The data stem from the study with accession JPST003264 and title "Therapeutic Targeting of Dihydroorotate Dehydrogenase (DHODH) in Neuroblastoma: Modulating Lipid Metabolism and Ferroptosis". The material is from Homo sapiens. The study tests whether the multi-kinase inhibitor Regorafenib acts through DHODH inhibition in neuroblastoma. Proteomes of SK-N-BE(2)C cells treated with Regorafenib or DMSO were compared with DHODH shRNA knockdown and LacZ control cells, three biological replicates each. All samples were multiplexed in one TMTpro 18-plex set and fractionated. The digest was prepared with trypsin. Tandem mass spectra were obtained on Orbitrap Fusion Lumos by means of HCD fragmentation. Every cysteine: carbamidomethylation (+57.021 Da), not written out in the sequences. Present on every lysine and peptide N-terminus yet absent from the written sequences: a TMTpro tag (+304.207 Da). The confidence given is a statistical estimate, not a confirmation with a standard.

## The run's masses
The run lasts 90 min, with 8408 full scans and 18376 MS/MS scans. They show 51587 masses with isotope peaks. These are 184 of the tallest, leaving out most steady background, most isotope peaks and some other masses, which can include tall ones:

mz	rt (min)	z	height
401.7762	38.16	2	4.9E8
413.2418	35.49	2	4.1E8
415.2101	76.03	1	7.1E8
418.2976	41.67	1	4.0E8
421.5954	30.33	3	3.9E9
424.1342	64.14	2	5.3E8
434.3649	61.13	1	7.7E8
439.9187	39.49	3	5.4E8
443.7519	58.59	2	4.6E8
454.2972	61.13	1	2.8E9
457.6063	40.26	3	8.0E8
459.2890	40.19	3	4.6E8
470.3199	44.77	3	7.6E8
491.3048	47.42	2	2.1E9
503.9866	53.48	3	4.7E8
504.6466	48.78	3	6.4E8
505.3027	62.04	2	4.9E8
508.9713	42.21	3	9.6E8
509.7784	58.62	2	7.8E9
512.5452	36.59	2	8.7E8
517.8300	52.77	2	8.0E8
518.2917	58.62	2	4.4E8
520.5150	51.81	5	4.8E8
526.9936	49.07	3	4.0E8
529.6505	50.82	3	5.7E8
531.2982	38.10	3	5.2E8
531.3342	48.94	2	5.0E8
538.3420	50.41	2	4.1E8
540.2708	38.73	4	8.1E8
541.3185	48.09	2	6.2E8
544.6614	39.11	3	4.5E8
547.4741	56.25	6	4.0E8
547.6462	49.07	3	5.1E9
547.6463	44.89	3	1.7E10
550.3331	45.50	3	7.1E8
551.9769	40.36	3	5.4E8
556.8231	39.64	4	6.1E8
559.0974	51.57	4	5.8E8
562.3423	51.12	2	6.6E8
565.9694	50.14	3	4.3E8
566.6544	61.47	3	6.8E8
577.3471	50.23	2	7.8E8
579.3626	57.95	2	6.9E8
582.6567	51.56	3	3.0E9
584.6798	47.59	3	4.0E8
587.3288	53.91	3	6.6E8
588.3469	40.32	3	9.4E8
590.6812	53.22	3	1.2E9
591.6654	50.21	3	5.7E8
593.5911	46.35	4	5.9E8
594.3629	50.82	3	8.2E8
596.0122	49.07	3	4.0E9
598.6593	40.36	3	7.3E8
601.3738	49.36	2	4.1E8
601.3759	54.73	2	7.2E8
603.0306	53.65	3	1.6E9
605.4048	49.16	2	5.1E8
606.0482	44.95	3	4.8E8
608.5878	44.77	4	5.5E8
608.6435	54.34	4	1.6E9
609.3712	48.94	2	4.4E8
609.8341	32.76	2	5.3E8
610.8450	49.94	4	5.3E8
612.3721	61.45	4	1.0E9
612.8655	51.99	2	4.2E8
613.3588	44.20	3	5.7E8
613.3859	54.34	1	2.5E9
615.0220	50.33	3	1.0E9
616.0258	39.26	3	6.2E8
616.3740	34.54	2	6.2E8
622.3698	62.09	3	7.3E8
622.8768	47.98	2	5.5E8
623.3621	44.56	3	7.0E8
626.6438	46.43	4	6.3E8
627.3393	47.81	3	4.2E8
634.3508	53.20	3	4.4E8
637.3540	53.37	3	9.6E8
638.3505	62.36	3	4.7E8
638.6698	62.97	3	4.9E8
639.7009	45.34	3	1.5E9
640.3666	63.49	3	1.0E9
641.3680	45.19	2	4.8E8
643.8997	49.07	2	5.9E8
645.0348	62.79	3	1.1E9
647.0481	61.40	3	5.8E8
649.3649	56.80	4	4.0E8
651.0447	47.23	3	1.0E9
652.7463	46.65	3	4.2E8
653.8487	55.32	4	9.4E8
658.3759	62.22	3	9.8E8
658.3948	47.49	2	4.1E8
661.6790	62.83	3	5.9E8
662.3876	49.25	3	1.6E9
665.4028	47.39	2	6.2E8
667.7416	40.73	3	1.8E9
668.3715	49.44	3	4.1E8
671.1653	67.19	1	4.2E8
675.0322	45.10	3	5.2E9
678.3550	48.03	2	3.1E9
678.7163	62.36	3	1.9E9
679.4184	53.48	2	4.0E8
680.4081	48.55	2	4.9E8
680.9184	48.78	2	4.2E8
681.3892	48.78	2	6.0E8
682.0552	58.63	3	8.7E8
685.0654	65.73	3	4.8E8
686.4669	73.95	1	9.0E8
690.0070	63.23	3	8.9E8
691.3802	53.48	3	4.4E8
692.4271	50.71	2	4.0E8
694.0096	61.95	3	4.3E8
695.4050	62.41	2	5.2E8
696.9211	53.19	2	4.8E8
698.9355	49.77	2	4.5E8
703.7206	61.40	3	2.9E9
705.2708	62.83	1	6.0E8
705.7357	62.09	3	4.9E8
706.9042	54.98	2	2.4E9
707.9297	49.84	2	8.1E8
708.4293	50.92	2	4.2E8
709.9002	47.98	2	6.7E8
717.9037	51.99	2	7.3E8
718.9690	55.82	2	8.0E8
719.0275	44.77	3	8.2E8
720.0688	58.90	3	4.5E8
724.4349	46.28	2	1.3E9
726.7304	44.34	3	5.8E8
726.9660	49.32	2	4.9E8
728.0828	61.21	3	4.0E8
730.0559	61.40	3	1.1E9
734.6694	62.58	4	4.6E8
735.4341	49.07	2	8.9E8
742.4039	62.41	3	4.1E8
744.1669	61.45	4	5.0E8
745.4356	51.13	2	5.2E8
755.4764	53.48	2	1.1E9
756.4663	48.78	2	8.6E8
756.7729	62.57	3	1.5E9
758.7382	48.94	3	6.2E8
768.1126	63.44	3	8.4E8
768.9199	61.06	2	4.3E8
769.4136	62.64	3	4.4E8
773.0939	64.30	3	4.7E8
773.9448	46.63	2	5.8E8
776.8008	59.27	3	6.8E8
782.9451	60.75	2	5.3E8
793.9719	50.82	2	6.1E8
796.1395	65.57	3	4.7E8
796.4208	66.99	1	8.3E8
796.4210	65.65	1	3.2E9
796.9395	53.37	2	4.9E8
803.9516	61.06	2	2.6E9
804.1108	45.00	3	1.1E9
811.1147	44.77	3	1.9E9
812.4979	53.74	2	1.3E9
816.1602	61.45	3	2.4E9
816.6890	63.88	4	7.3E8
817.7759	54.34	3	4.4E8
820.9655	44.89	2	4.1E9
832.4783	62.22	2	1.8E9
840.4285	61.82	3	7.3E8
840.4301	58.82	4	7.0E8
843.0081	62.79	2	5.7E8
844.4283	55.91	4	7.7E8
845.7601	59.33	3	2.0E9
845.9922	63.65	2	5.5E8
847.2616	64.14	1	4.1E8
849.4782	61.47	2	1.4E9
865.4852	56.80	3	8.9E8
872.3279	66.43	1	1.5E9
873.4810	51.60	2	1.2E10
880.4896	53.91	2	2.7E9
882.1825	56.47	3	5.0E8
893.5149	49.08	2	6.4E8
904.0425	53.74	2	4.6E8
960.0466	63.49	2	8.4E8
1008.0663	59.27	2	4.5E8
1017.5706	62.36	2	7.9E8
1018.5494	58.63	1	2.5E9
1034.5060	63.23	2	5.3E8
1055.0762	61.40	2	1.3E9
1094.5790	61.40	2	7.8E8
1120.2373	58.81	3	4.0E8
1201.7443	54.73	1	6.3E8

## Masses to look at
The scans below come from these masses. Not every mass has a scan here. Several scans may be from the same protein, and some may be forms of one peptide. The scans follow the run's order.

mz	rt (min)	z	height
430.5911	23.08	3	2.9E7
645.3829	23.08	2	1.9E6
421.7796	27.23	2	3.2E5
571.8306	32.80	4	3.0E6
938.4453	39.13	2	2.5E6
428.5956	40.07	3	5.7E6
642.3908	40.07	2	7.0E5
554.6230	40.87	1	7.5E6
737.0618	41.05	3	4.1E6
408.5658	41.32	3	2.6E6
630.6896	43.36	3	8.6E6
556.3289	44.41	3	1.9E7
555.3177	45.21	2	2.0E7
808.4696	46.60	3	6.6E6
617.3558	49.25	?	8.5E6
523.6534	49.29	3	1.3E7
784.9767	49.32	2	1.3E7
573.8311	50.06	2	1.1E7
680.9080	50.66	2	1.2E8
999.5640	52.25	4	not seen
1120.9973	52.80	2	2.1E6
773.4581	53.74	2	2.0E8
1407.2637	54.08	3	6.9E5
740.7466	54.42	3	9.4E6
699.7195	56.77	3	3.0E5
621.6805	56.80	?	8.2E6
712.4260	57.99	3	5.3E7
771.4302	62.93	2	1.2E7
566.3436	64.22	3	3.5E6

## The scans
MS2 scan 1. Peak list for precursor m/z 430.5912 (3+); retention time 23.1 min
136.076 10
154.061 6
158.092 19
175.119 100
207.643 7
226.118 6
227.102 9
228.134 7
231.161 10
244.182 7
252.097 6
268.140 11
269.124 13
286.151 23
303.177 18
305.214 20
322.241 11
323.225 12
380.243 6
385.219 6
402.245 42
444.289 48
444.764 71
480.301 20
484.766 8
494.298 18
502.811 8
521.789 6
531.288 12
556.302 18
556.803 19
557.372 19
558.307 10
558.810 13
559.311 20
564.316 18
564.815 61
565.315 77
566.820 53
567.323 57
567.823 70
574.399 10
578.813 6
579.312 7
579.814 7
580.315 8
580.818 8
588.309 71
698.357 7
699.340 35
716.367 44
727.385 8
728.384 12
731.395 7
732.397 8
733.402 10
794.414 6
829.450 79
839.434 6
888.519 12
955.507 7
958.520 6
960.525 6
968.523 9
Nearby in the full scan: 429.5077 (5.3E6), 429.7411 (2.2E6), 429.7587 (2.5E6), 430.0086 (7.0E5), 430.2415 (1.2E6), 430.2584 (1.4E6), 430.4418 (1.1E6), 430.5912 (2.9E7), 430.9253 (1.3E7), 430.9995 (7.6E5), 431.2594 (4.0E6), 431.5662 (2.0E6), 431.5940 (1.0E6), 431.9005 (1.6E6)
Fragment ions: 175.12 y1, 303.18 y2, 402.25 y3, 531.29 y4, 588.31 y5, 716.37 y6, 829.45 y7, 231.16 b1^2+, 574.40 b2, 380.24 b4^2+, 888.52 b5, 444.76 b5^2+, 494.30 b6^2+, 158.09 y1-17, 286.15 y2-17, 385.22 y3-17, 698.36 y6-18, 699.34 y6-17, 557.37 b2-17, 228.13 internal VQ, 305.21 intact tag
Leading candidate: RLQGEVQR
Certainty: confident
From: Vesicle-associated membrane protein-associated protein B/C (VAPB, O95292)

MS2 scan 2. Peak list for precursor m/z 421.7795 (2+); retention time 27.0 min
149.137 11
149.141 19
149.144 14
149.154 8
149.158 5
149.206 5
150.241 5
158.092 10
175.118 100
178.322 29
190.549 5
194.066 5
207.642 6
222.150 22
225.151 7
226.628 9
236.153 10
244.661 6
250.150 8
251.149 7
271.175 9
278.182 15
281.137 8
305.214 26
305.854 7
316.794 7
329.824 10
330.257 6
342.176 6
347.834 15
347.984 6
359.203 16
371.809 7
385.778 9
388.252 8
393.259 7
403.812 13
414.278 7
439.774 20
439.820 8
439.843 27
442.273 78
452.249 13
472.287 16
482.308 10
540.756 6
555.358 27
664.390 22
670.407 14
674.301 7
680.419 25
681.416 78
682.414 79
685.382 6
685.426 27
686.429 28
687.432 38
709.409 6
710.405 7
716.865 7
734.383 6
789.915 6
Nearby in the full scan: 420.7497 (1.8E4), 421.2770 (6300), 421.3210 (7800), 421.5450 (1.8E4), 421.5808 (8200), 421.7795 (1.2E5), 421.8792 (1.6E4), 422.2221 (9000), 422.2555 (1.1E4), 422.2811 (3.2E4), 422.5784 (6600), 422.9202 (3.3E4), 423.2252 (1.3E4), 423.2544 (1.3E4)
Fragment ions: no ion series assigned
Leading candidate: not identified

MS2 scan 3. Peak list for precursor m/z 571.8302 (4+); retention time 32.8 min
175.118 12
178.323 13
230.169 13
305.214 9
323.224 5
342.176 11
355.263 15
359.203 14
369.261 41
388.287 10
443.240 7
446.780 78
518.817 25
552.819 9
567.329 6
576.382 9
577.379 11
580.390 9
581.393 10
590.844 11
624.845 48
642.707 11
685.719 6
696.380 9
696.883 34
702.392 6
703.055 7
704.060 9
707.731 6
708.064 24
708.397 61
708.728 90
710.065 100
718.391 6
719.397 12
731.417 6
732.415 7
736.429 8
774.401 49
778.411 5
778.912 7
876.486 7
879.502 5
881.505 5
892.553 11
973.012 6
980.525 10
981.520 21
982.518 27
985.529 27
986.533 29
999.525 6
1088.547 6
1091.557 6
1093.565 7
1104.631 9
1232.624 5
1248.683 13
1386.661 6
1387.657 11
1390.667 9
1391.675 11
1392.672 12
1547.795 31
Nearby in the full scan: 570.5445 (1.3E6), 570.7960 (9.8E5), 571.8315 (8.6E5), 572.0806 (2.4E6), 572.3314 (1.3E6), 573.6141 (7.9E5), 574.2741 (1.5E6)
Fragment ions: 175.12 y1, 359.20 y3, 892.55 y5, 446.78 y5^2+, 1104.63 y7, 552.82 y7^2+, 1248.68 y9, 624.85 y9^2+, 1547.80 y12, 774.40 y12^2+, 369.26 b1^2+, 518.82 b4^2+, 590.84 b6^2+, 696.88 b8^2+, 642.71 b10^3+, 342.18 y3-17, 567.33 p-18^4+, 305.21 intact tag
Leading candidate: KPSDGSPDTKPSR
Certainty: confident
From: Proline-rich protein PRCC (PRCC, Q92733)

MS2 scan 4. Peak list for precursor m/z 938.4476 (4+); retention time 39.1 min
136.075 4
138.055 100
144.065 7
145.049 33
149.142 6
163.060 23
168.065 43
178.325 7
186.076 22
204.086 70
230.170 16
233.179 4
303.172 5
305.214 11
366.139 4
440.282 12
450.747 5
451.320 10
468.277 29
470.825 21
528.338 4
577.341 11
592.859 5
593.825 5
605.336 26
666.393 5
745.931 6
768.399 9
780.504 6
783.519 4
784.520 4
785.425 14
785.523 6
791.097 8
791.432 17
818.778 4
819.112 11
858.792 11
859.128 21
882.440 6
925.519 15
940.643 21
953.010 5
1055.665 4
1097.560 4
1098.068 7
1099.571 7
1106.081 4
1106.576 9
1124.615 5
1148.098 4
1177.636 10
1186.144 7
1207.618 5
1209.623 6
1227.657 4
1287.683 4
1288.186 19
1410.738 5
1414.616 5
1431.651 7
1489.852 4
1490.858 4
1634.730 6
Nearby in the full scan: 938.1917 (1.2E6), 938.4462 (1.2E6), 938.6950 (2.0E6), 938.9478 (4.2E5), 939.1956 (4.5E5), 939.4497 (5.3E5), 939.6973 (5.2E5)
Fragment ions: 451.32 y1, 940.64 y3, 470.83 y3^2+, 1055.67 y4, 528.34 y4^2+, 592.86 y5^2+, 666.39 y6^2+, 1489.85 y8, 468.28 b1, 605.34 b2, 303.17 b2^2+, 768.40 b3, 882.44 b4, 1431.65 b9, 1414.62 b9-17, 440.28 a1, 577.34 a2, 138.06 oxonium HexNAc fragment, 144.07 oxonium HexNAc fragment, 168.07 oxonium HexNAc-2H2O, 186.08 oxonium HexNAc-H2O, 204.09 oxonium HexNAc, 366.14 oxonium HexHexNAc, 791.10 Y0^3+, 858.79 Y1^3+, 1186.14 Y0^2+, 1287.68 Y1^2+, 136.08 Imm-Y, 305.21 intact tag, 791.43 Y0^3+ M+1, 859.13 Y1^3+ M+1, 1288.19 Y1^2+ M+1, 1490.86 y8 M+1
Leading candidate: YHYN(HexNAc2Hex6)GTFEDGKK selected as M+1
Certainty: fairly confident
From: Peptidyl-prolyl cis-trans isomerase FKBP10 (FKBP10, Q96AY3)

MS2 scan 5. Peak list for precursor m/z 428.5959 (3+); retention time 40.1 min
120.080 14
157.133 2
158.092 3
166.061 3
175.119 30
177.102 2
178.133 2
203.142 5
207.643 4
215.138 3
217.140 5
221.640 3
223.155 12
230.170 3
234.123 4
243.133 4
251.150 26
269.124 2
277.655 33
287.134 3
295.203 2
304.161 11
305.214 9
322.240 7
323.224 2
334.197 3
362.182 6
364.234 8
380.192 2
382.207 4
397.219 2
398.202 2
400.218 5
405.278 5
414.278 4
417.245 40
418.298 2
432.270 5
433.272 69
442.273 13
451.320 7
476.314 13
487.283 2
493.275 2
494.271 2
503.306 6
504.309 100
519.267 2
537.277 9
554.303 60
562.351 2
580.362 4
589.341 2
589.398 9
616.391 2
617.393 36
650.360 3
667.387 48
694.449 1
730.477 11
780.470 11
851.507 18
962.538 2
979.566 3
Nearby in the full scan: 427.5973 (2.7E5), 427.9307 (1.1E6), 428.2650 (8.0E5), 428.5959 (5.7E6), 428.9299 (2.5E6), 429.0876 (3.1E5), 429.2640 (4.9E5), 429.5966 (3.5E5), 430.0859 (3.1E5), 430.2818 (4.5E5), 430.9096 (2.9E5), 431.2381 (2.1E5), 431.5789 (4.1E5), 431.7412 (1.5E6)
Fragment ions: 175.12 y1, 304.16 y2, 417.25 y3, 554.30 y4, 277.66 y4^2+, 667.39 y5, 334.20 y5^2+, 780.47 y6, 851.51 y7, 433.27 b1, 504.31 b2, 617.39 b3, 730.48 b4, 158.09 y1-17, 287.13 y2-17, 400.22 y3-17, 537.28 y4-17, 650.36 y5-17, 487.28 b2-17, 405.28 a1, 476.31 a2, 589.40 a3, 215.14 internal LE-28, 223.16 internal LH-28, 243.13 internal LE, 251.15 internal LH, 362.18 internal HLE-18, 364.23 internal ILH, 380.19 internal HLE, 493.28 internal LHLE, 305.21 intact tag
Leading candidate: QAILHLER
Certainty: confident
From: Superkiller complex protein 2 (SKIC2, Q15477)

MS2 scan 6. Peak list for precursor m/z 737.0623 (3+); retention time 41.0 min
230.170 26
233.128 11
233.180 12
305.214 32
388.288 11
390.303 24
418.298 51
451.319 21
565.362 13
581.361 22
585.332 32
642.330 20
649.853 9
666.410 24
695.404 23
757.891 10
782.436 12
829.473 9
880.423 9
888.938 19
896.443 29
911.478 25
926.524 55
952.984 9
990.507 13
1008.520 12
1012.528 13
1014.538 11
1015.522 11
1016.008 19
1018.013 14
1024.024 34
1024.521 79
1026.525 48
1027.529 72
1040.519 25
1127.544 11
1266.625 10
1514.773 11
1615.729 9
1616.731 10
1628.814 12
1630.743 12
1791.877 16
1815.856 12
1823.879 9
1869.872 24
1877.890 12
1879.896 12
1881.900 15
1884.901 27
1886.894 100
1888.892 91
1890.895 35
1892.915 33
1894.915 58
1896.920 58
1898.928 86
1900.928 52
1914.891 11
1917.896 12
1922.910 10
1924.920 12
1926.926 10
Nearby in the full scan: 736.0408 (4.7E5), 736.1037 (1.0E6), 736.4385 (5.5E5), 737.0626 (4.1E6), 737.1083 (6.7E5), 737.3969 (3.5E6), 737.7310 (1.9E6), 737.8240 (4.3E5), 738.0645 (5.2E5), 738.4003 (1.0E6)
Fragment ions: 451.32 y1, 565.36 y2, 666.41 y3, 829.47 y4, 926.52 y5, 585.33 y7^2+, 649.85 y8^2+, 1514.77 y10, 757.89 y10^2+, 1628.81 y11, 1791.88 y12, 896.44 y12^2+, 418.30 b1, 581.36 b2, 695.40 b3, 782.44 b4, 911.48 b5, 1040.52 b6, 1127.54 b7, 642.33 b8^2+, 1266.63 b8-17, 390.30 a1, 1012.53 a6, 305.21 intact tag
Leading candidate: LYNSEESRPYTNK
Certainty: confident
From: Cyclin-dependent kinase 12 (CDK12, Q9NYV4)

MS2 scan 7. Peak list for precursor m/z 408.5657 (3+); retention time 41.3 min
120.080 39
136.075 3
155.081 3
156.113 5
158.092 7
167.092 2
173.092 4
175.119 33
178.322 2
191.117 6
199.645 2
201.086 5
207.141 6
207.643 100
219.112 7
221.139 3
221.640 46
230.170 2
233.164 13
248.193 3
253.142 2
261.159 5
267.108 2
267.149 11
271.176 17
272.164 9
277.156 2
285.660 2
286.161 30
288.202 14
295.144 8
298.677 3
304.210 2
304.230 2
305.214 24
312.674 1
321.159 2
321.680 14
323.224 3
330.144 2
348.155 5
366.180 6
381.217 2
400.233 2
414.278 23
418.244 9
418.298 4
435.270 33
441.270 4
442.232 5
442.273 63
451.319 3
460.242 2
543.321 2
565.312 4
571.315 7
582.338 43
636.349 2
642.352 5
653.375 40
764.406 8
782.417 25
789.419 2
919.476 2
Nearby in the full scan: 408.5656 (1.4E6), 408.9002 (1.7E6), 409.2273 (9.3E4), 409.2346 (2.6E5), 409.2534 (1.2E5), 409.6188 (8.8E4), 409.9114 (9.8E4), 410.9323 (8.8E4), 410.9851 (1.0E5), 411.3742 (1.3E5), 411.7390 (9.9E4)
Fragment ions: 175.12 y1, 288.20 y2, 435.27 y3, 582.34 y4, 653.38 y5, 782.42 y6, 442.27 b1, 221.64 b1^2+, 571.32 b2, 286.16 b2^2+, 642.35 b3, 321.68 b3^2+, 789.42 b4, 158.09 y1-17, 271.18 y2-17, 418.24 y3-17, 565.31 y4-17, 636.35 y5-17, 764.41 y6-18, 277.16 b2-18^2+, 312.67 b3-18^2+, 414.28 a1, 543.32 a2, 173.09 internal EA-28, 191.12 internal AF-28, 201.09 internal EA, 219.11 internal AF, 233.16 internal FI-28, 261.16 internal FI, 267.15 internal FF-28, 295.14 internal FF, 330.14 internal EAF-18, 348.16 internal EAF, 366.18 internal AFF, 120.08 Imm-F, 305.21 intact tag
Leading candidate: HEAFFIR
Certainty: confident
From: PCI domain-containing protein 2 (PCID2, Q5JVF3)

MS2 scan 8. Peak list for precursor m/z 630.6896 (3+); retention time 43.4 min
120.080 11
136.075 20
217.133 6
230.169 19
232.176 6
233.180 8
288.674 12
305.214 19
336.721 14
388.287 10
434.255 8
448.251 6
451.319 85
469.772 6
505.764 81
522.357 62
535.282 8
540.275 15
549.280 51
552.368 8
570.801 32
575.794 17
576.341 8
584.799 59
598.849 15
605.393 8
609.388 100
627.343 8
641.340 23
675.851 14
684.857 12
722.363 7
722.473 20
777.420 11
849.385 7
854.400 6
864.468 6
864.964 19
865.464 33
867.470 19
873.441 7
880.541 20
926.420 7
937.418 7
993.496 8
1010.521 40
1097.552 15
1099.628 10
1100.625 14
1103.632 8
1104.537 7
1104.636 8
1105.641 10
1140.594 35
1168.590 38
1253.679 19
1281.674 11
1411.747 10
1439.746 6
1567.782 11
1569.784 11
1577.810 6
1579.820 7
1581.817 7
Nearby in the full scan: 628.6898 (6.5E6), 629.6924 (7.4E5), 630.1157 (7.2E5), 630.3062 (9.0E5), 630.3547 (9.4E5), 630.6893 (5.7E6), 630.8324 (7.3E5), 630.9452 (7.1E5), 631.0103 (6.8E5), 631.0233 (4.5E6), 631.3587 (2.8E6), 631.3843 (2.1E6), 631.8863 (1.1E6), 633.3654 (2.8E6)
Fragment ions: 451.32 y1, 522.36 y2, 609.39 y3, 722.47 y4, 880.54 y6, 576.34 b2, 288.67 b2^2+, 448.25 b5^2+, 1010.52 b6, 505.76 b6^2+, 1097.55 b7, 549.28 b7^2+, 1168.59 b8, 584.80 b8^2+, 1281.67 b9, 641.34 b9^2+, 684.86 b10^2+, 1439.75 b11, 1411.75 y11-18, 777.42 b4-17, 993.50 b6-17, 540.28 b7-18^2+, 575.79 b8-18^2+, 675.85 b10-18^2+, 1140.59 a8, 1253.68 a9, 120.08 Imm-F, 305.21 intact tag
Leading candidate: RDAFTDSAISAK
Certainty: confident
From: Ataxin-2 (ATXN2, Q99700)

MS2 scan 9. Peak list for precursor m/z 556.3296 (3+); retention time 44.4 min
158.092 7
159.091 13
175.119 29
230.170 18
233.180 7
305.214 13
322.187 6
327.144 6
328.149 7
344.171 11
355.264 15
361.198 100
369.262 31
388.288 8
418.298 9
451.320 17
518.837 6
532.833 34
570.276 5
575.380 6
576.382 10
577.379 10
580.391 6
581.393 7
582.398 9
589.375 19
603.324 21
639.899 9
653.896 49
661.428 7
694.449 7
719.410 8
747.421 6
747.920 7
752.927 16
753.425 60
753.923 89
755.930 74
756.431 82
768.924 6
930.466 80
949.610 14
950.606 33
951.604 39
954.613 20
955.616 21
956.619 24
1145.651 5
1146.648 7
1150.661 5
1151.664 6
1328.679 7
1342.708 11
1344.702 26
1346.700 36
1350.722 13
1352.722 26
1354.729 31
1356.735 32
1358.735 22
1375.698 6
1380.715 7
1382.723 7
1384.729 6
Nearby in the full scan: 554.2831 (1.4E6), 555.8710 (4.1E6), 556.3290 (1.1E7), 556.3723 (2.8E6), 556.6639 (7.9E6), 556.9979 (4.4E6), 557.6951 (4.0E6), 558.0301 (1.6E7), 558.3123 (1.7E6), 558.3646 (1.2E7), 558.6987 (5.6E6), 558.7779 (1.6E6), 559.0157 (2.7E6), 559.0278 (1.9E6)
Fragment ions: 175.12 y1, 361.20 y2, 603.32 y4, 930.47 y7, 369.26 b1^2+, 532.83 b4^2+, 589.38 b5^2+, 653.90 b6^2+, 158.09 y1-17, 344.17 y2-17, 328.15 internal PTE, 570.28 internal PTEIE, 159.09 Imm-W, 305.21 intact tag
Leading candidate: KPTEIEWR
Certainty: confident
From: Large ribosomal subunit protein uL24m (MRPL24, Q96A35)

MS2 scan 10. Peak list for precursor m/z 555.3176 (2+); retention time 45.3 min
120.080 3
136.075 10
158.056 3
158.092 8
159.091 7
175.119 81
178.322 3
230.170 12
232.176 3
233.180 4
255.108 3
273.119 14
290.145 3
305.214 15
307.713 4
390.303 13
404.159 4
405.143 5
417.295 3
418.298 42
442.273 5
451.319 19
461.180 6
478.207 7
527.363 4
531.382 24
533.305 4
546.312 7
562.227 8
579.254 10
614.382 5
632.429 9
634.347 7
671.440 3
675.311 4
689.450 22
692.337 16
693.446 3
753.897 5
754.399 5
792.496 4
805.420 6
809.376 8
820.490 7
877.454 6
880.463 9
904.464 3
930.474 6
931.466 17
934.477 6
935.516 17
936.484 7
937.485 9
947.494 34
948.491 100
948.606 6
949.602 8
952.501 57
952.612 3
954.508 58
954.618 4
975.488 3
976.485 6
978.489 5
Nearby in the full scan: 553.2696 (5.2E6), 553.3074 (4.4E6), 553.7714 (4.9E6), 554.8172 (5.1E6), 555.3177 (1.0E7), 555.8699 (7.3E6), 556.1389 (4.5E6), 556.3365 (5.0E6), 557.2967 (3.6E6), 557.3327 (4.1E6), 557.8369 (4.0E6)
Fragment ions: 175.12 y1, 290.15 y2, 478.21 y4, 579.25 y5, 692.34 y6, 418.30 b1, 531.38 b2, 632.43 b3, 689.45 b4, 820.49 b5, 935.52 b6, 158.09 y1-17, 273.12 y2-17, 404.16 y3-17, 461.18 y4-17, 562.23 y5-17, 675.31 y6-17, 671.44 b4-18, 390.30 a1, 792.50 a5, 546.31 p-18^2+, 405.14 internal TGMD, 305.21 intact tag
Leading candidate: LITGMDR
Certainty: confident
From: Peptidyl-prolyl cis-trans isomerase FKBP10 (FKBP10, Q96AY3)

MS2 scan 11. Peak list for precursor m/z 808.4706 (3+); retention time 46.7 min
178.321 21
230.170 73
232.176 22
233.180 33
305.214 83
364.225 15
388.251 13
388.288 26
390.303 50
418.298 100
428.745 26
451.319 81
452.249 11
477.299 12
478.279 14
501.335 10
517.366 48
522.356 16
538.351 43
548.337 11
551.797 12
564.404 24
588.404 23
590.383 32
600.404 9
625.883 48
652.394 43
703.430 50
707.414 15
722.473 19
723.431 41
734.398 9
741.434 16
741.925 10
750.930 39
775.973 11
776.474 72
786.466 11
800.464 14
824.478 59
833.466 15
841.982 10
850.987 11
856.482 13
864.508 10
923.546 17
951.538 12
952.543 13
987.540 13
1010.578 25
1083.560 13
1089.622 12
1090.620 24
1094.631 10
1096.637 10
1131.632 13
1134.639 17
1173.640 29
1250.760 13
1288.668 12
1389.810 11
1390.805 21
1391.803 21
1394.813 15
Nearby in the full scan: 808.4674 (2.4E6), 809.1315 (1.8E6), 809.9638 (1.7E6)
Fragment ions: 451.32 y1, 538.35 y2, 652.39 y3, 723.43 y4, 824.48 y5, 923.55 y6, 1010.58 y7, 1173.64 y8, 1288.67 y9, 418.30 b1, 517.37 b2, 588.40 b3, 703.43 b4, 1250.76 b6, 625.88 b6^2+, 707.41 b7^2+, 750.93 b8^2+, 800.46 b9^2+, 850.99 b10^2+, 741.93 b8-18^2+, 841.98 b10-18^2+, 390.30 a1, 548.34 internal DK, 734.40 internal ADKD, 305.21 intact tag
Leading candidate: IVADKDYSVTANSK
Certainty: confident
From: L-lactate dehydrogenase B chain (LDHB, P07195)

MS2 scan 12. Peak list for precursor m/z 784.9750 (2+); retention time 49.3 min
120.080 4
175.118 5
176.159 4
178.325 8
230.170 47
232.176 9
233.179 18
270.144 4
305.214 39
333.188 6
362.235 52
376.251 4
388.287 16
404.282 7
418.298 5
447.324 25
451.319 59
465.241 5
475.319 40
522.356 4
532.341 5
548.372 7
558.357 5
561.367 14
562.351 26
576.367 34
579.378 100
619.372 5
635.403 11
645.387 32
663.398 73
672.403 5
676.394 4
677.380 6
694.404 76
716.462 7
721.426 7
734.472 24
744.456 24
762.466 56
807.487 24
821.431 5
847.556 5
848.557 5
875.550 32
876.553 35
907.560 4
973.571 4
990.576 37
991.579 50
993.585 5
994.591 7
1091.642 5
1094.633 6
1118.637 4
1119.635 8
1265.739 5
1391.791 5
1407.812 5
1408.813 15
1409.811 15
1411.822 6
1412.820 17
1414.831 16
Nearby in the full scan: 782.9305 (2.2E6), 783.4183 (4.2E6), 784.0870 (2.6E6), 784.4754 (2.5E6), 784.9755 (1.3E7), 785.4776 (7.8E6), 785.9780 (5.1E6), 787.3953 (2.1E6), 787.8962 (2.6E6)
Fragment ions: 451.32 y1, 579.38 y2, 694.40 y3, 807.49 y4, 993.59 y6, 1094.63 y7, 362.24 b1, 475.32 b2, 576.37 b3, 663.40 b4, 762.47 b5, 875.55 b6, 990.58 b7, 1118.64 b8, 561.37 y2-18, 562.35 y2-17, 676.39 y3-18, 677.38 y3-17, 558.36 b3-18, 645.39 b4-18, 744.46 b5-18, 447.32 a2, 548.37 a3, 635.40 a4, 734.47 a5, 847.56 a6, 305.21 intact tag, 876.55 b6 M+1
Leading candidate: GLTSVIN(deam)QK
Certainty: confident
From: L-lactate dehydrogenase B chain (LDHB, P07195)

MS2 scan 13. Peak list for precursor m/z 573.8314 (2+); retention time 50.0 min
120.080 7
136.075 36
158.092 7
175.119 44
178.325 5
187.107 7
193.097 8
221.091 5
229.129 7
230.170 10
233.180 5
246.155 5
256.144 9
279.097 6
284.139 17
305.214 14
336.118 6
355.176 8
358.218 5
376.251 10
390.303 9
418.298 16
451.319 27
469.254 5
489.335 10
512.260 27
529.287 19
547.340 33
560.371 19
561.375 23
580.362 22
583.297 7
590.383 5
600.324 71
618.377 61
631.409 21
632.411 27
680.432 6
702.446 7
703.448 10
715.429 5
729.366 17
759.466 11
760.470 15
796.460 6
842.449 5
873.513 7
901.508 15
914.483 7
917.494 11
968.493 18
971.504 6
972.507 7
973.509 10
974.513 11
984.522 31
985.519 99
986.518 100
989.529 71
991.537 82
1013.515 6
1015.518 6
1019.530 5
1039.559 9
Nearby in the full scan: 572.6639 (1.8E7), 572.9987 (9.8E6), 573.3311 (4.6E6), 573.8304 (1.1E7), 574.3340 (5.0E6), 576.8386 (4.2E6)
Fragment ions: 175.12 y1, 246.16 y2, 529.29 y4, 600.32 y5, 729.37 y6, 418.30 b1, 547.34 b2, 618.38 b3, 715.43 b4, 901.51 b5, 158.09 y1-17, 229.13 y2-17, 512.26 y4-17, 583.30 y5-17, 390.30 a1, 590.38 a3, 873.51 a5, 355.18 internal APW, 305.21 intact tag
Leading candidate: IEAPWAR
Certainty: confident
From: Large ribosomal subunit protein bL17m (MRPL17, Q9NRX2)
Probable second peptide in the scan: ALAAAGYDVEK, charge 3, m/z 572.66; its peaks: 451.32 y1, 489.34 b2, 560.37 b3, 580.36 y2, 631.41 b4, 702.45 b5, 759.47 b6

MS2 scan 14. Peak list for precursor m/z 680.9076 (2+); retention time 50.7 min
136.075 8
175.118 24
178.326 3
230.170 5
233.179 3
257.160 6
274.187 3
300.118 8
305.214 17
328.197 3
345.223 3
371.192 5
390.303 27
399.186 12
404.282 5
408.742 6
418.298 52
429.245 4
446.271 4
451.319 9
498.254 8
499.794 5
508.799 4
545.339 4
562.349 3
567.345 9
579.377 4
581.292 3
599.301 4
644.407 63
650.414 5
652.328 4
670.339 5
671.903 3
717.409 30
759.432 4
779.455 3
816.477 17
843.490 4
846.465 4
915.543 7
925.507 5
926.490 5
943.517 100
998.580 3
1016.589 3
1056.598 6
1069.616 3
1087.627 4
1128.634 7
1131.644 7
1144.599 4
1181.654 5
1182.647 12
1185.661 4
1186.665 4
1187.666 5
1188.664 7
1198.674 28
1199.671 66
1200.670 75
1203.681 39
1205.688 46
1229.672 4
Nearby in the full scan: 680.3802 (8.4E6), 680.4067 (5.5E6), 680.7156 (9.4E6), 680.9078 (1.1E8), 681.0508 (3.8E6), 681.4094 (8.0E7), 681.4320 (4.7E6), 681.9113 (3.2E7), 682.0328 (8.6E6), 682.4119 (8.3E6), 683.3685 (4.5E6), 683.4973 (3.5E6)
Fragment ions: 175.12 y1, 274.19 y2, 345.22 y3, 446.27 y4, 545.34 y5, 644.41 y6, 759.43 y7, 846.47 y8, 943.52 y9, 418.30 b1, 717.41 b4, 816.48 b5, 915.54 b6, 1016.59 b7, 1087.63 b8, 257.16 y2-17, 328.20 y3-17, 429.25 y4-17, 925.51 y9-18, 926.49 y9-17, 998.58 b7-18, 1069.62 b8-18, 390.30 a1, 671.90 p-18^2+, 300.12 internal PSD, 399.19 internal PSDV, 498.25 internal PSDVV, 599.30 internal PSDVVT, 305.21 intact tag
Leading candidate: LPSDVVTAVR
Certainty: confident
From: Ornithine aminotransferase, mitochondrial (OAT, P04181)

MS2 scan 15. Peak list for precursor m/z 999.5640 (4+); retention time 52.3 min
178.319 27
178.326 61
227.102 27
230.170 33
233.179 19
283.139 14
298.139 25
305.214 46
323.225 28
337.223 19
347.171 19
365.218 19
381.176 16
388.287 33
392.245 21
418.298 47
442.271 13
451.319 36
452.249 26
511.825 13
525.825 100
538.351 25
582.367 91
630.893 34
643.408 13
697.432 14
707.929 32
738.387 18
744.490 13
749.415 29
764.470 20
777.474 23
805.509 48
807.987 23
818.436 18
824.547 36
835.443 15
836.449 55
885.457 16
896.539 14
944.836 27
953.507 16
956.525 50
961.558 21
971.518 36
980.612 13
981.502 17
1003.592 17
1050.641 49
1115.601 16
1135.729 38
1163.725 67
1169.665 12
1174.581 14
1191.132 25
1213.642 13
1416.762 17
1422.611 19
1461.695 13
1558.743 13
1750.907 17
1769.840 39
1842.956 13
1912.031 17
Fragment ions: 451.32 y1, 538.35 y2, 805.51 y5, 1912.03 y16, 956.53 y16^2+, 1191.13 y21^2+, 1416.76 y26^2+, 944.84 y26^3+, 392.25 b1, 824.55 b2, 1050.64 b4, 525.83 b4^2+, 1163.73 b5, 582.37 b5^2+, 630.89 b6^2+, 707.93 b8^2+, 764.47 b9^2+, 807.99 b10^2+, 1115.60 b28^3+, 1135.73 a5, 227.10 internal PE, 298.14 internal PEA, 365.22 internal LPPG, 452.25 internal PPGLS, 305.21 intact tag
Leading candidate: SKPELPPGLSPEATAPVTPSRPEGGEPGLSK
Certainty: fairly confident
From: Partner of Y14 and mago (PYM1, Q9BRP8)

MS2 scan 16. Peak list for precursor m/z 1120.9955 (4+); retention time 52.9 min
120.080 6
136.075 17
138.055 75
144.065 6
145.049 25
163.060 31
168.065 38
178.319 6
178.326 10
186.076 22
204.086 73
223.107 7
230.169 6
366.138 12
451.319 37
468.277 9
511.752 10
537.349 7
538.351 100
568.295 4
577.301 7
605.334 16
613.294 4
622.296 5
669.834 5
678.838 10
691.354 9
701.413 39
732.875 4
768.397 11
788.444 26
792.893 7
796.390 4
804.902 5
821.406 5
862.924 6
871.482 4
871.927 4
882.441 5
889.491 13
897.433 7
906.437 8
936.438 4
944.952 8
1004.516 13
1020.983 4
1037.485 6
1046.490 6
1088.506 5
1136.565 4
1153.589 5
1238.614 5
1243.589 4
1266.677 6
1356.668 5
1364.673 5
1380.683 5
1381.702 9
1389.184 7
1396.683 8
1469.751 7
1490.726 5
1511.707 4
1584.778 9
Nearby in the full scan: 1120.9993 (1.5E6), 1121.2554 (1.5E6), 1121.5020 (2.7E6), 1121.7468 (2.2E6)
Fragment ions: 451.32 y1, 538.35 y2, 701.41 y3, 788.44 y4, 889.49 y5, 1004.52 y6, 1238.61 y8, 1396.68 y10, 1511.71 y11, 468.28 b1, 605.33 b2, 768.40 b3, 882.44 b4, 1153.59 b7, 577.30 b7^2+, 1266.68 b8, 1381.70 b9, 691.35 b9^2+, 944.95 b14^2+, 871.48 y5-18, 511.75 b6-18^2+, 1136.57 b7-17, 568.30 b7-18^2+, 1364.67 b9-17, 804.90 b12-18^2+, 936.44 b14-17^2+, 138.06 oxonium HexNAc fragment, 144.07 oxonium HexNAc fragment, 168.07 oxonium HexNAc-2H2O, 186.08 oxonium HexNAc-H2O, 204.09 oxonium HexNAc, 366.14 oxonium HexHexNAc, 1389.18 Y0^2+, 1490.73 Y1^2+, 120.08 Imm-F, 136.08 Imm-Y
Leading candidate: YHYN(HexNAc2Hex8)GTLLDGTSFDTSYSK selected as M+1
Certainty: fairly confident
From: Peptidyl-prolyl cis-trans isomerase FKBP10 (FKBP10, Q96AY3)

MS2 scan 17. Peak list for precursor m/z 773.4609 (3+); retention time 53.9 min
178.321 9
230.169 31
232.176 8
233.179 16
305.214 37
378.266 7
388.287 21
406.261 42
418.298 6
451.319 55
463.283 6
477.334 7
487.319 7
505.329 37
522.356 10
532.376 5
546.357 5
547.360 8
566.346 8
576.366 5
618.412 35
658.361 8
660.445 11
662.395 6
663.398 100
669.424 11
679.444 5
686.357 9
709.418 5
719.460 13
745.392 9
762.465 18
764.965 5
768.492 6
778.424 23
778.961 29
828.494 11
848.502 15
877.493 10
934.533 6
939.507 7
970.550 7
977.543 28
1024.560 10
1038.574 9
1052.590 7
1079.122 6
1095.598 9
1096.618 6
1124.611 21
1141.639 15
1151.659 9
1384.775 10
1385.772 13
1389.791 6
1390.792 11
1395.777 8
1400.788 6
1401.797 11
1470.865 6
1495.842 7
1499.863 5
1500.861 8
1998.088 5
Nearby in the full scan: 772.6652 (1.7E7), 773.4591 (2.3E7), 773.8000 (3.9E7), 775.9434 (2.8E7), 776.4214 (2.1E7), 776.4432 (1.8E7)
Fragment ions: 451.32 y1, 566.35 y2, 663.40 y3, 762.47 y4, 1470.87 y7, 406.26 b1, 505.33 b2, 618.41 b3, 719.46 b4, 848.50 b5, 977.54 b6, 1124.61 b7, 778.96 b8^2+, 828.49 b9^2+, 934.53 b11^2+, 487.32 b2-18, 378.27 a1, 477.33 a2, 1096.62 a7, 532.38 internal KV, 679.44 internal FKV, 709.42 internal EFK, 305.21 intact tag
Leading candidate: TVITEEFKVPDK
Certainty: confident
From: Far upstream element-binding protein 3 (FUBP3, Q96I24)
Probable second peptide in the scan: TGISDVFAK, charge 2, m/z 773.46; its peaks: 463.28 b2, 522.36 y2, 576.37 b3, 669.42 y3, 768.49 y4, 778.42 b5, 877.49 b6, 970.55 y6, 1024.56 b7, 1095.60 b8

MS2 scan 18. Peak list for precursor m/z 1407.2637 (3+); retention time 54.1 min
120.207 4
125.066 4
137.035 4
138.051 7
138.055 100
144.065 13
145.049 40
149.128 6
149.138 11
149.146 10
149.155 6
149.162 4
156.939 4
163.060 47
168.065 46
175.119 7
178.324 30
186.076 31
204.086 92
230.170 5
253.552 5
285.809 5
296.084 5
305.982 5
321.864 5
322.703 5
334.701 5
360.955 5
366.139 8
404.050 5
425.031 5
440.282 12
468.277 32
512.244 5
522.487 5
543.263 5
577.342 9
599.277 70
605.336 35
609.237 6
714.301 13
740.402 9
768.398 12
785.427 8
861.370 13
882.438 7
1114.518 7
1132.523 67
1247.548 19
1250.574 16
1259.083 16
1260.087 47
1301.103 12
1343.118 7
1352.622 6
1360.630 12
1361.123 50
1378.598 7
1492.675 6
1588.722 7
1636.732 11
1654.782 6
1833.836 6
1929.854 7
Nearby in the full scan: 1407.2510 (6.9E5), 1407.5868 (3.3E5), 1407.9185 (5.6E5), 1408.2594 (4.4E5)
Fragment ions: 175.12 y1, 512.24 y4, 599.28 y5, 714.30 y6, 861.37 y7, 1132.52 y10, 1247.55 y11, 1378.60 y12, 468.28 b1, 605.34 b2, 768.40 b3, 882.44 b4, 1114.52 y10-18, 440.28 a1, 577.34 a2, 740.40 a3, 138.06 oxonium HexNAc fragment, 144.07 oxonium HexNAc fragment, 168.07 oxonium HexNAc-2H2O, 186.08 oxonium HexNAc-H2O, 204.09 oxonium HexNAc, 366.14 oxonium HexHexNAc, 1259.08 Y0^2+, 1360.63 Y1^2+
Leading candidate: YHYN(HexNAc2Hex8)GSLMDGTLFDSSYSR
Certainty: fairly confident
From: Peptidyl-prolyl cis-trans isomerase FKBP10 (FKBP10, Q96AY3)

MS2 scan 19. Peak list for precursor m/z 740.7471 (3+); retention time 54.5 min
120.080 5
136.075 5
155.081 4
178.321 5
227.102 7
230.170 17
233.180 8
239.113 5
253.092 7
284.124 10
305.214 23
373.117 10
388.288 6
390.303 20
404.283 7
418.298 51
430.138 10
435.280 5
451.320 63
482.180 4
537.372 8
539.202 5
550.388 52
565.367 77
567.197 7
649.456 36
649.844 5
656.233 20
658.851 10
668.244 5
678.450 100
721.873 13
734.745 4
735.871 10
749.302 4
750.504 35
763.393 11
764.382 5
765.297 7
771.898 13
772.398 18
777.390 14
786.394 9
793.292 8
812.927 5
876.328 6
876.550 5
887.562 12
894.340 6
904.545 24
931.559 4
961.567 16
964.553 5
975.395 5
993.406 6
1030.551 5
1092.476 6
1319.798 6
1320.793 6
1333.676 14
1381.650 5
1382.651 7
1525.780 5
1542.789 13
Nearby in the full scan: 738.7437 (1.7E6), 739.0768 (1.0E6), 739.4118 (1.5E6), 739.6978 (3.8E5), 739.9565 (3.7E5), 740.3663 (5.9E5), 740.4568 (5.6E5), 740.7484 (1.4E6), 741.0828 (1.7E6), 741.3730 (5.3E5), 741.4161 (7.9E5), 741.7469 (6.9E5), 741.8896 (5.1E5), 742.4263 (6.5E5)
Fragment ions: 451.32 y1, 550.39 y2, 649.46 y3, 750.50 y4, 887.56 y5, 658.85 y9^2+, 1542.79 y11, 771.90 y11^2+, 418.30 b1, 565.37 b2, 678.45 b3, 904.55 b5, 961.57 b6, 1333.68 b9, 735.87 b10^2+, 786.39 b11^2+, 435.28 y5-18^2+, 649.84 y9-18^2+, 777.39 b11-18^2+, 390.30 a1, 537.37 a2, 876.55 a5, 734.75 p-18^3+, 155.08 internal GP, 227.10 internal PE, 239.11 internal HT, 253.09 internal DH, 284.12 internal PEG, 373.12 internal PCD, 430.14 internal GPCD, 656.23 internal PEGPCD, 120.08 Imm-F, 305.21 intact tag, 772.40 y11^2+ M+1
Leading candidate: LFLPEGPCDHTVVK
Certainty: confident
From: Superkiller complex protein 2 (SKIC2, Q15477)

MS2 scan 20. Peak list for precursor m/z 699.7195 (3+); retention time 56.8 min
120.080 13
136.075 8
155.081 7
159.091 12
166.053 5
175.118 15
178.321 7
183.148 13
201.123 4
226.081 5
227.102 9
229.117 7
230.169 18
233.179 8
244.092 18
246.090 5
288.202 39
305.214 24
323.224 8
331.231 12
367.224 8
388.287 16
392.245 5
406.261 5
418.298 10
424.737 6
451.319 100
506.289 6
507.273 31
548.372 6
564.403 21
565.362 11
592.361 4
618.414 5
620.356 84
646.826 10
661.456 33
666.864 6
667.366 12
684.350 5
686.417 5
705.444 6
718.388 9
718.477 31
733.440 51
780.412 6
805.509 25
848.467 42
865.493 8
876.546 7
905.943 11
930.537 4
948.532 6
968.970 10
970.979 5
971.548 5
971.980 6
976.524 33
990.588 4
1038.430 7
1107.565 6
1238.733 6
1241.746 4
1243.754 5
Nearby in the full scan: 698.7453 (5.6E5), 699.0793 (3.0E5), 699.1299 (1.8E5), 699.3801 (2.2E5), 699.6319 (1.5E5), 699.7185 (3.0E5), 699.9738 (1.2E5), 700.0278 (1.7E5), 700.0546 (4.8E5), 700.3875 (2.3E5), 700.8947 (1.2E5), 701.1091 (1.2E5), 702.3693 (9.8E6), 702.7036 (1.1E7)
Fragment ions: 451.32 y1, 564.40 y2, 661.46 y3, 331.23 y3^2+, 718.48 y4, 805.51 y5, 876.55 y6, 990.59 y7, 392.25 b1, 507.27 b2, 620.36 b3, 733.44 b4, 848.47 b5, 976.52 b6, 1107.57 b7, 592.36 a3, 705.44 a4, 948.53 a6, 155.08 internal GP, 201.12 internal DL-28, 229.12 internal DL, 244.09 internal DQ, 246.09 internal MN, 305.21 intact tag
Leading candidate: SDLIDQMNASGPIK
Certainty: confident
From: Lymphoid-specific helicase (HELLS, Q9NRZ9)

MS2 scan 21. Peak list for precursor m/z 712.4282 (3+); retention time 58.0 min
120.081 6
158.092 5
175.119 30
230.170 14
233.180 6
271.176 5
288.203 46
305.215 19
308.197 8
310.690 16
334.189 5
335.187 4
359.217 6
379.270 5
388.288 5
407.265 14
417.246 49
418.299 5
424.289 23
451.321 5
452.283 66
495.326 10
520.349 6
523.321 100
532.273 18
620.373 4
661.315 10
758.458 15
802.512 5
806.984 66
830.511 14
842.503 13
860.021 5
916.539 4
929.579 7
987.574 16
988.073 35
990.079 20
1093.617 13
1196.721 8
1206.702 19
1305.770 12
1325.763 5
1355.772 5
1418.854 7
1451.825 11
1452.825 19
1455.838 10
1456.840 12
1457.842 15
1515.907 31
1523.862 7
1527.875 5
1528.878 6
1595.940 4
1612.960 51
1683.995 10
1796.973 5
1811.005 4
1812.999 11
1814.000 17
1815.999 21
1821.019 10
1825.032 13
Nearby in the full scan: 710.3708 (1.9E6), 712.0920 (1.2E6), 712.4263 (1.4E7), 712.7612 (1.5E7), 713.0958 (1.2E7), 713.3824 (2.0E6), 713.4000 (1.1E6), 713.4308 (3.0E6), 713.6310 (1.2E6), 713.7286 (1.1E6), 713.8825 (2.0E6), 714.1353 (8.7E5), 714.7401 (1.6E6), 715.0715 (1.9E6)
Fragment ions: 175.12 y1, 288.20 y2, 417.25 y3, 532.27 y4, 661.32 y5, 1093.62 y6, 1206.70 y7, 1305.77 y8, 1418.85 y9, 1515.91 y10, 758.46 y10^2+, 1612.96 y11, 806.98 y11^2+, 1684.00 y12, 842.50 y12^2+, 452.28 b1, 523.32 b2, 620.37 b3, 830.51 b5, 929.58 b6, 802.51 b9^2+, 860.02 b10^2+, 158.09 y1-17, 271.18 y2-17, 1595.94 y11-17, 424.29 a1, 495.33 a2, 308.20 internal PPL, 407.27 internal PPLV, 520.35 internal PPLVI, 120.08 Imm-F, 305.22 intact tag
Leading candidate: FAPPLVIKEDELR
Certainty: confident
From: Ornithine aminotransferase, mitochondrial (OAT, P04181)

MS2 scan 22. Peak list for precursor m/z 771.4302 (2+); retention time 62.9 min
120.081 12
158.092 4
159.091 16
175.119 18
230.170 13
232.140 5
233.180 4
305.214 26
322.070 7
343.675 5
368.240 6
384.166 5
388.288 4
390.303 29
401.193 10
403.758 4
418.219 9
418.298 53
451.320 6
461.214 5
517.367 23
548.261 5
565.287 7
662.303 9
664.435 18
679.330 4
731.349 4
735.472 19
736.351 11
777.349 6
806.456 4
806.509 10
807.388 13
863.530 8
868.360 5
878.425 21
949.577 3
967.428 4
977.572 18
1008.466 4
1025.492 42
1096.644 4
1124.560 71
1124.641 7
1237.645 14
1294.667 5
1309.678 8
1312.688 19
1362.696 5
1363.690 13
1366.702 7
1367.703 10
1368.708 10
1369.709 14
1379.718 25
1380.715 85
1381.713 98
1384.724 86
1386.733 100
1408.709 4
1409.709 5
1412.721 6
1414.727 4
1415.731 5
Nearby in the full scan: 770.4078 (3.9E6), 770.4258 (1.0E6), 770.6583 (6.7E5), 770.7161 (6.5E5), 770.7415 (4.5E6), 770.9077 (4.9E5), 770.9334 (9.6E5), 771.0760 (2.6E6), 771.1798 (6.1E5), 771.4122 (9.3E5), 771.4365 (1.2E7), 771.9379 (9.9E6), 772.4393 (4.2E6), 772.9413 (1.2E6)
Fragment ions: 175.12 y1, 232.14 y2, 418.22 y3, 565.29 y4, 679.33 y5, 736.35 y6, 807.39 y7, 878.43 y8, 1025.49 y9, 1124.56 y10, 418.30 b1, 517.37 b2, 664.44 b3, 735.47 b4, 806.51 b5, 863.53 b6, 977.57 b7, 1124.64 b8, 158.09 y1-17, 401.19 y3-17, 548.26 y4-17, 662.30 y5-17, 1008.47 y9-17, 390.30 a1, 949.58 a7, 1096.64 a8, 120.08 Imm-F, 159.09 Imm-W, 305.21 intact tag
Leading candidate: IVFAAGNFWGR
Certainty: confident
From: Ornithine aminotransferase, mitochondrial (OAT, P04181)

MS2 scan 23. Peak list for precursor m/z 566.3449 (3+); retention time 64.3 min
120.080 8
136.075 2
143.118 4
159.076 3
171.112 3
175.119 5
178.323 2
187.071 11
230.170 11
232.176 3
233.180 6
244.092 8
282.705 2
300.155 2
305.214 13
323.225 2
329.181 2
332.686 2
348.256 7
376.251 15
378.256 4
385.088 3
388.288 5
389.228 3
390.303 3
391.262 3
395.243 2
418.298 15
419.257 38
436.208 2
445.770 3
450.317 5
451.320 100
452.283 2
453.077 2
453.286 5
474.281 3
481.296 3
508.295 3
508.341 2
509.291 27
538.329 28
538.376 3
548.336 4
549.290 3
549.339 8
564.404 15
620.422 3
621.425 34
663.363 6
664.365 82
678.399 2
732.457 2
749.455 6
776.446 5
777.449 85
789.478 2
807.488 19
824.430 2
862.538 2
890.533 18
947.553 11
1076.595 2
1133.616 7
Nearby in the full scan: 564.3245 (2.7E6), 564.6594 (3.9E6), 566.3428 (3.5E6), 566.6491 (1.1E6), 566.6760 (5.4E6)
Fragment ions: 451.32 y1, 564.40 y2, 282.71 y2^2+, 621.43 y3, 807.49 y5, 418.30 b1, 549.34 b2, 664.37 b3, 777.45 b4, 890.53 b5, 947.55 b6, 1076.60 b7, 1133.62 b8, 732.46 y4-18, 789.48 y5-18, 395.24 y5-18^2+, 390.30 a1, 749.46 a4, 862.54 a5, 143.12 internal LG-28, 159.08 internal GE-28, 171.11 internal LG, 187.07 internal GE, 244.09 internal GEG, 300.16 internal LGE, 305.21 intact tag
Leading candidate: LMDLLGEGLK
Certainty: confident
From: Arginine--tRNA ligase, cytoplasmic (RARS1, P54136)

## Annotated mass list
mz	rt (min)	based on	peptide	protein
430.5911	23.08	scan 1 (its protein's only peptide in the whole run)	RLQGEVQR	VAPB (rests on one peptide)
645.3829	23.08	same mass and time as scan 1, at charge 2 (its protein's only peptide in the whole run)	RLQGEVQR	VAPB (rests on one peptide)
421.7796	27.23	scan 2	no label	-
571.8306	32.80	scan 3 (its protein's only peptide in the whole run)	KPSDGSPDTKPSR	PRCC (rests on one peptide)
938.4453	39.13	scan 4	YHYN(HexNAc2Hex6)GTFEDGKK selected as M+1	FKBP10
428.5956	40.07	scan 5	QAILHLER	SKIC2
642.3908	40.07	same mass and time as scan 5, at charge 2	QAILHLER	SKIC2
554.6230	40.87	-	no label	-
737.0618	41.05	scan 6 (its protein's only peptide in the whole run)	LYNSEESRPYTNK	CDK12 (rests on one peptide)
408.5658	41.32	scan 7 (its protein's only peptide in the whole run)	HEAFFIR	PCID2 (rests on one peptide)
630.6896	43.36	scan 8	RDAFTDSAISAK	ATXN2
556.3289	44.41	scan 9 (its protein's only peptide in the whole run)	KPTEIEWR	MRPL24 (rests on one peptide)
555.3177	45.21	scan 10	LITGMDR	FKBP10
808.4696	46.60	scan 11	IVADKDYSVTANSK	LDHB
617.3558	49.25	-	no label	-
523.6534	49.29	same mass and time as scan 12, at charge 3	GLTSVIN(deam)QK	LDHB
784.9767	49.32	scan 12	GLTSVIN(deam)QK	LDHB
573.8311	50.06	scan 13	IEAPWAR	MRPL17
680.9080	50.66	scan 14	LPSDVVTAVR	OAT
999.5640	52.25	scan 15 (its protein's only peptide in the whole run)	SKPELPPGLSPEATAPVTPSRPEGGEPGLSK	PYM1 (rests on one peptide)
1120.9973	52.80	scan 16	YHYN(HexNAc2Hex8)GTLLDGTSFDTSYSK selected as M+1	FKBP10
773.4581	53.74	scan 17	TVITEEFKVPDK	FUBP3
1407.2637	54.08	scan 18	YHYN(HexNAc2Hex8)GSLMDGTLFDSSYSR	FKBP10
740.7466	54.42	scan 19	LFLPEGPCDHTVVK	SKIC2
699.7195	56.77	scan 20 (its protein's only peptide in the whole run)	SDLIDQMNASGPIK	HELLS (rests on one peptide)
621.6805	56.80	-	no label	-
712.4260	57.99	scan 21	FAPPLVIKEDELR	OAT
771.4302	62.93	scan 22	IVFAAGNFWGR	OAT
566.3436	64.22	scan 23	LMDLLGEGLK	RARS1

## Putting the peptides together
- Scans 4, 10, 16 and 18: 4 peptides of Peptidyl-prolyl cis-trans isomerase FKBP10 (FKBP10, Q96AY3). These scans cover residues 67-78, 98-104, 179-197 and 291-309 of its 582 residues.
- Scans 5 and 19: 2 peptides of Superkiller complex protein 2 (SKIC2, Q15477). These scans cover residues 317-324 and 906-919 of its 1246 residues.
- Scans 11 and 12: 2 peptides of L-lactate dehydrogenase B chain (LDHB, P07195). These scans cover residues 78-91 and 300-308 of its 334 residues.
- Scans 14, 21 and 22: 3 peptides of Ornithine aminotransferase, mitochondrial (OAT, P04181). These scans cover residues 170-180, 363-372 and 414-426 of its 439 residues.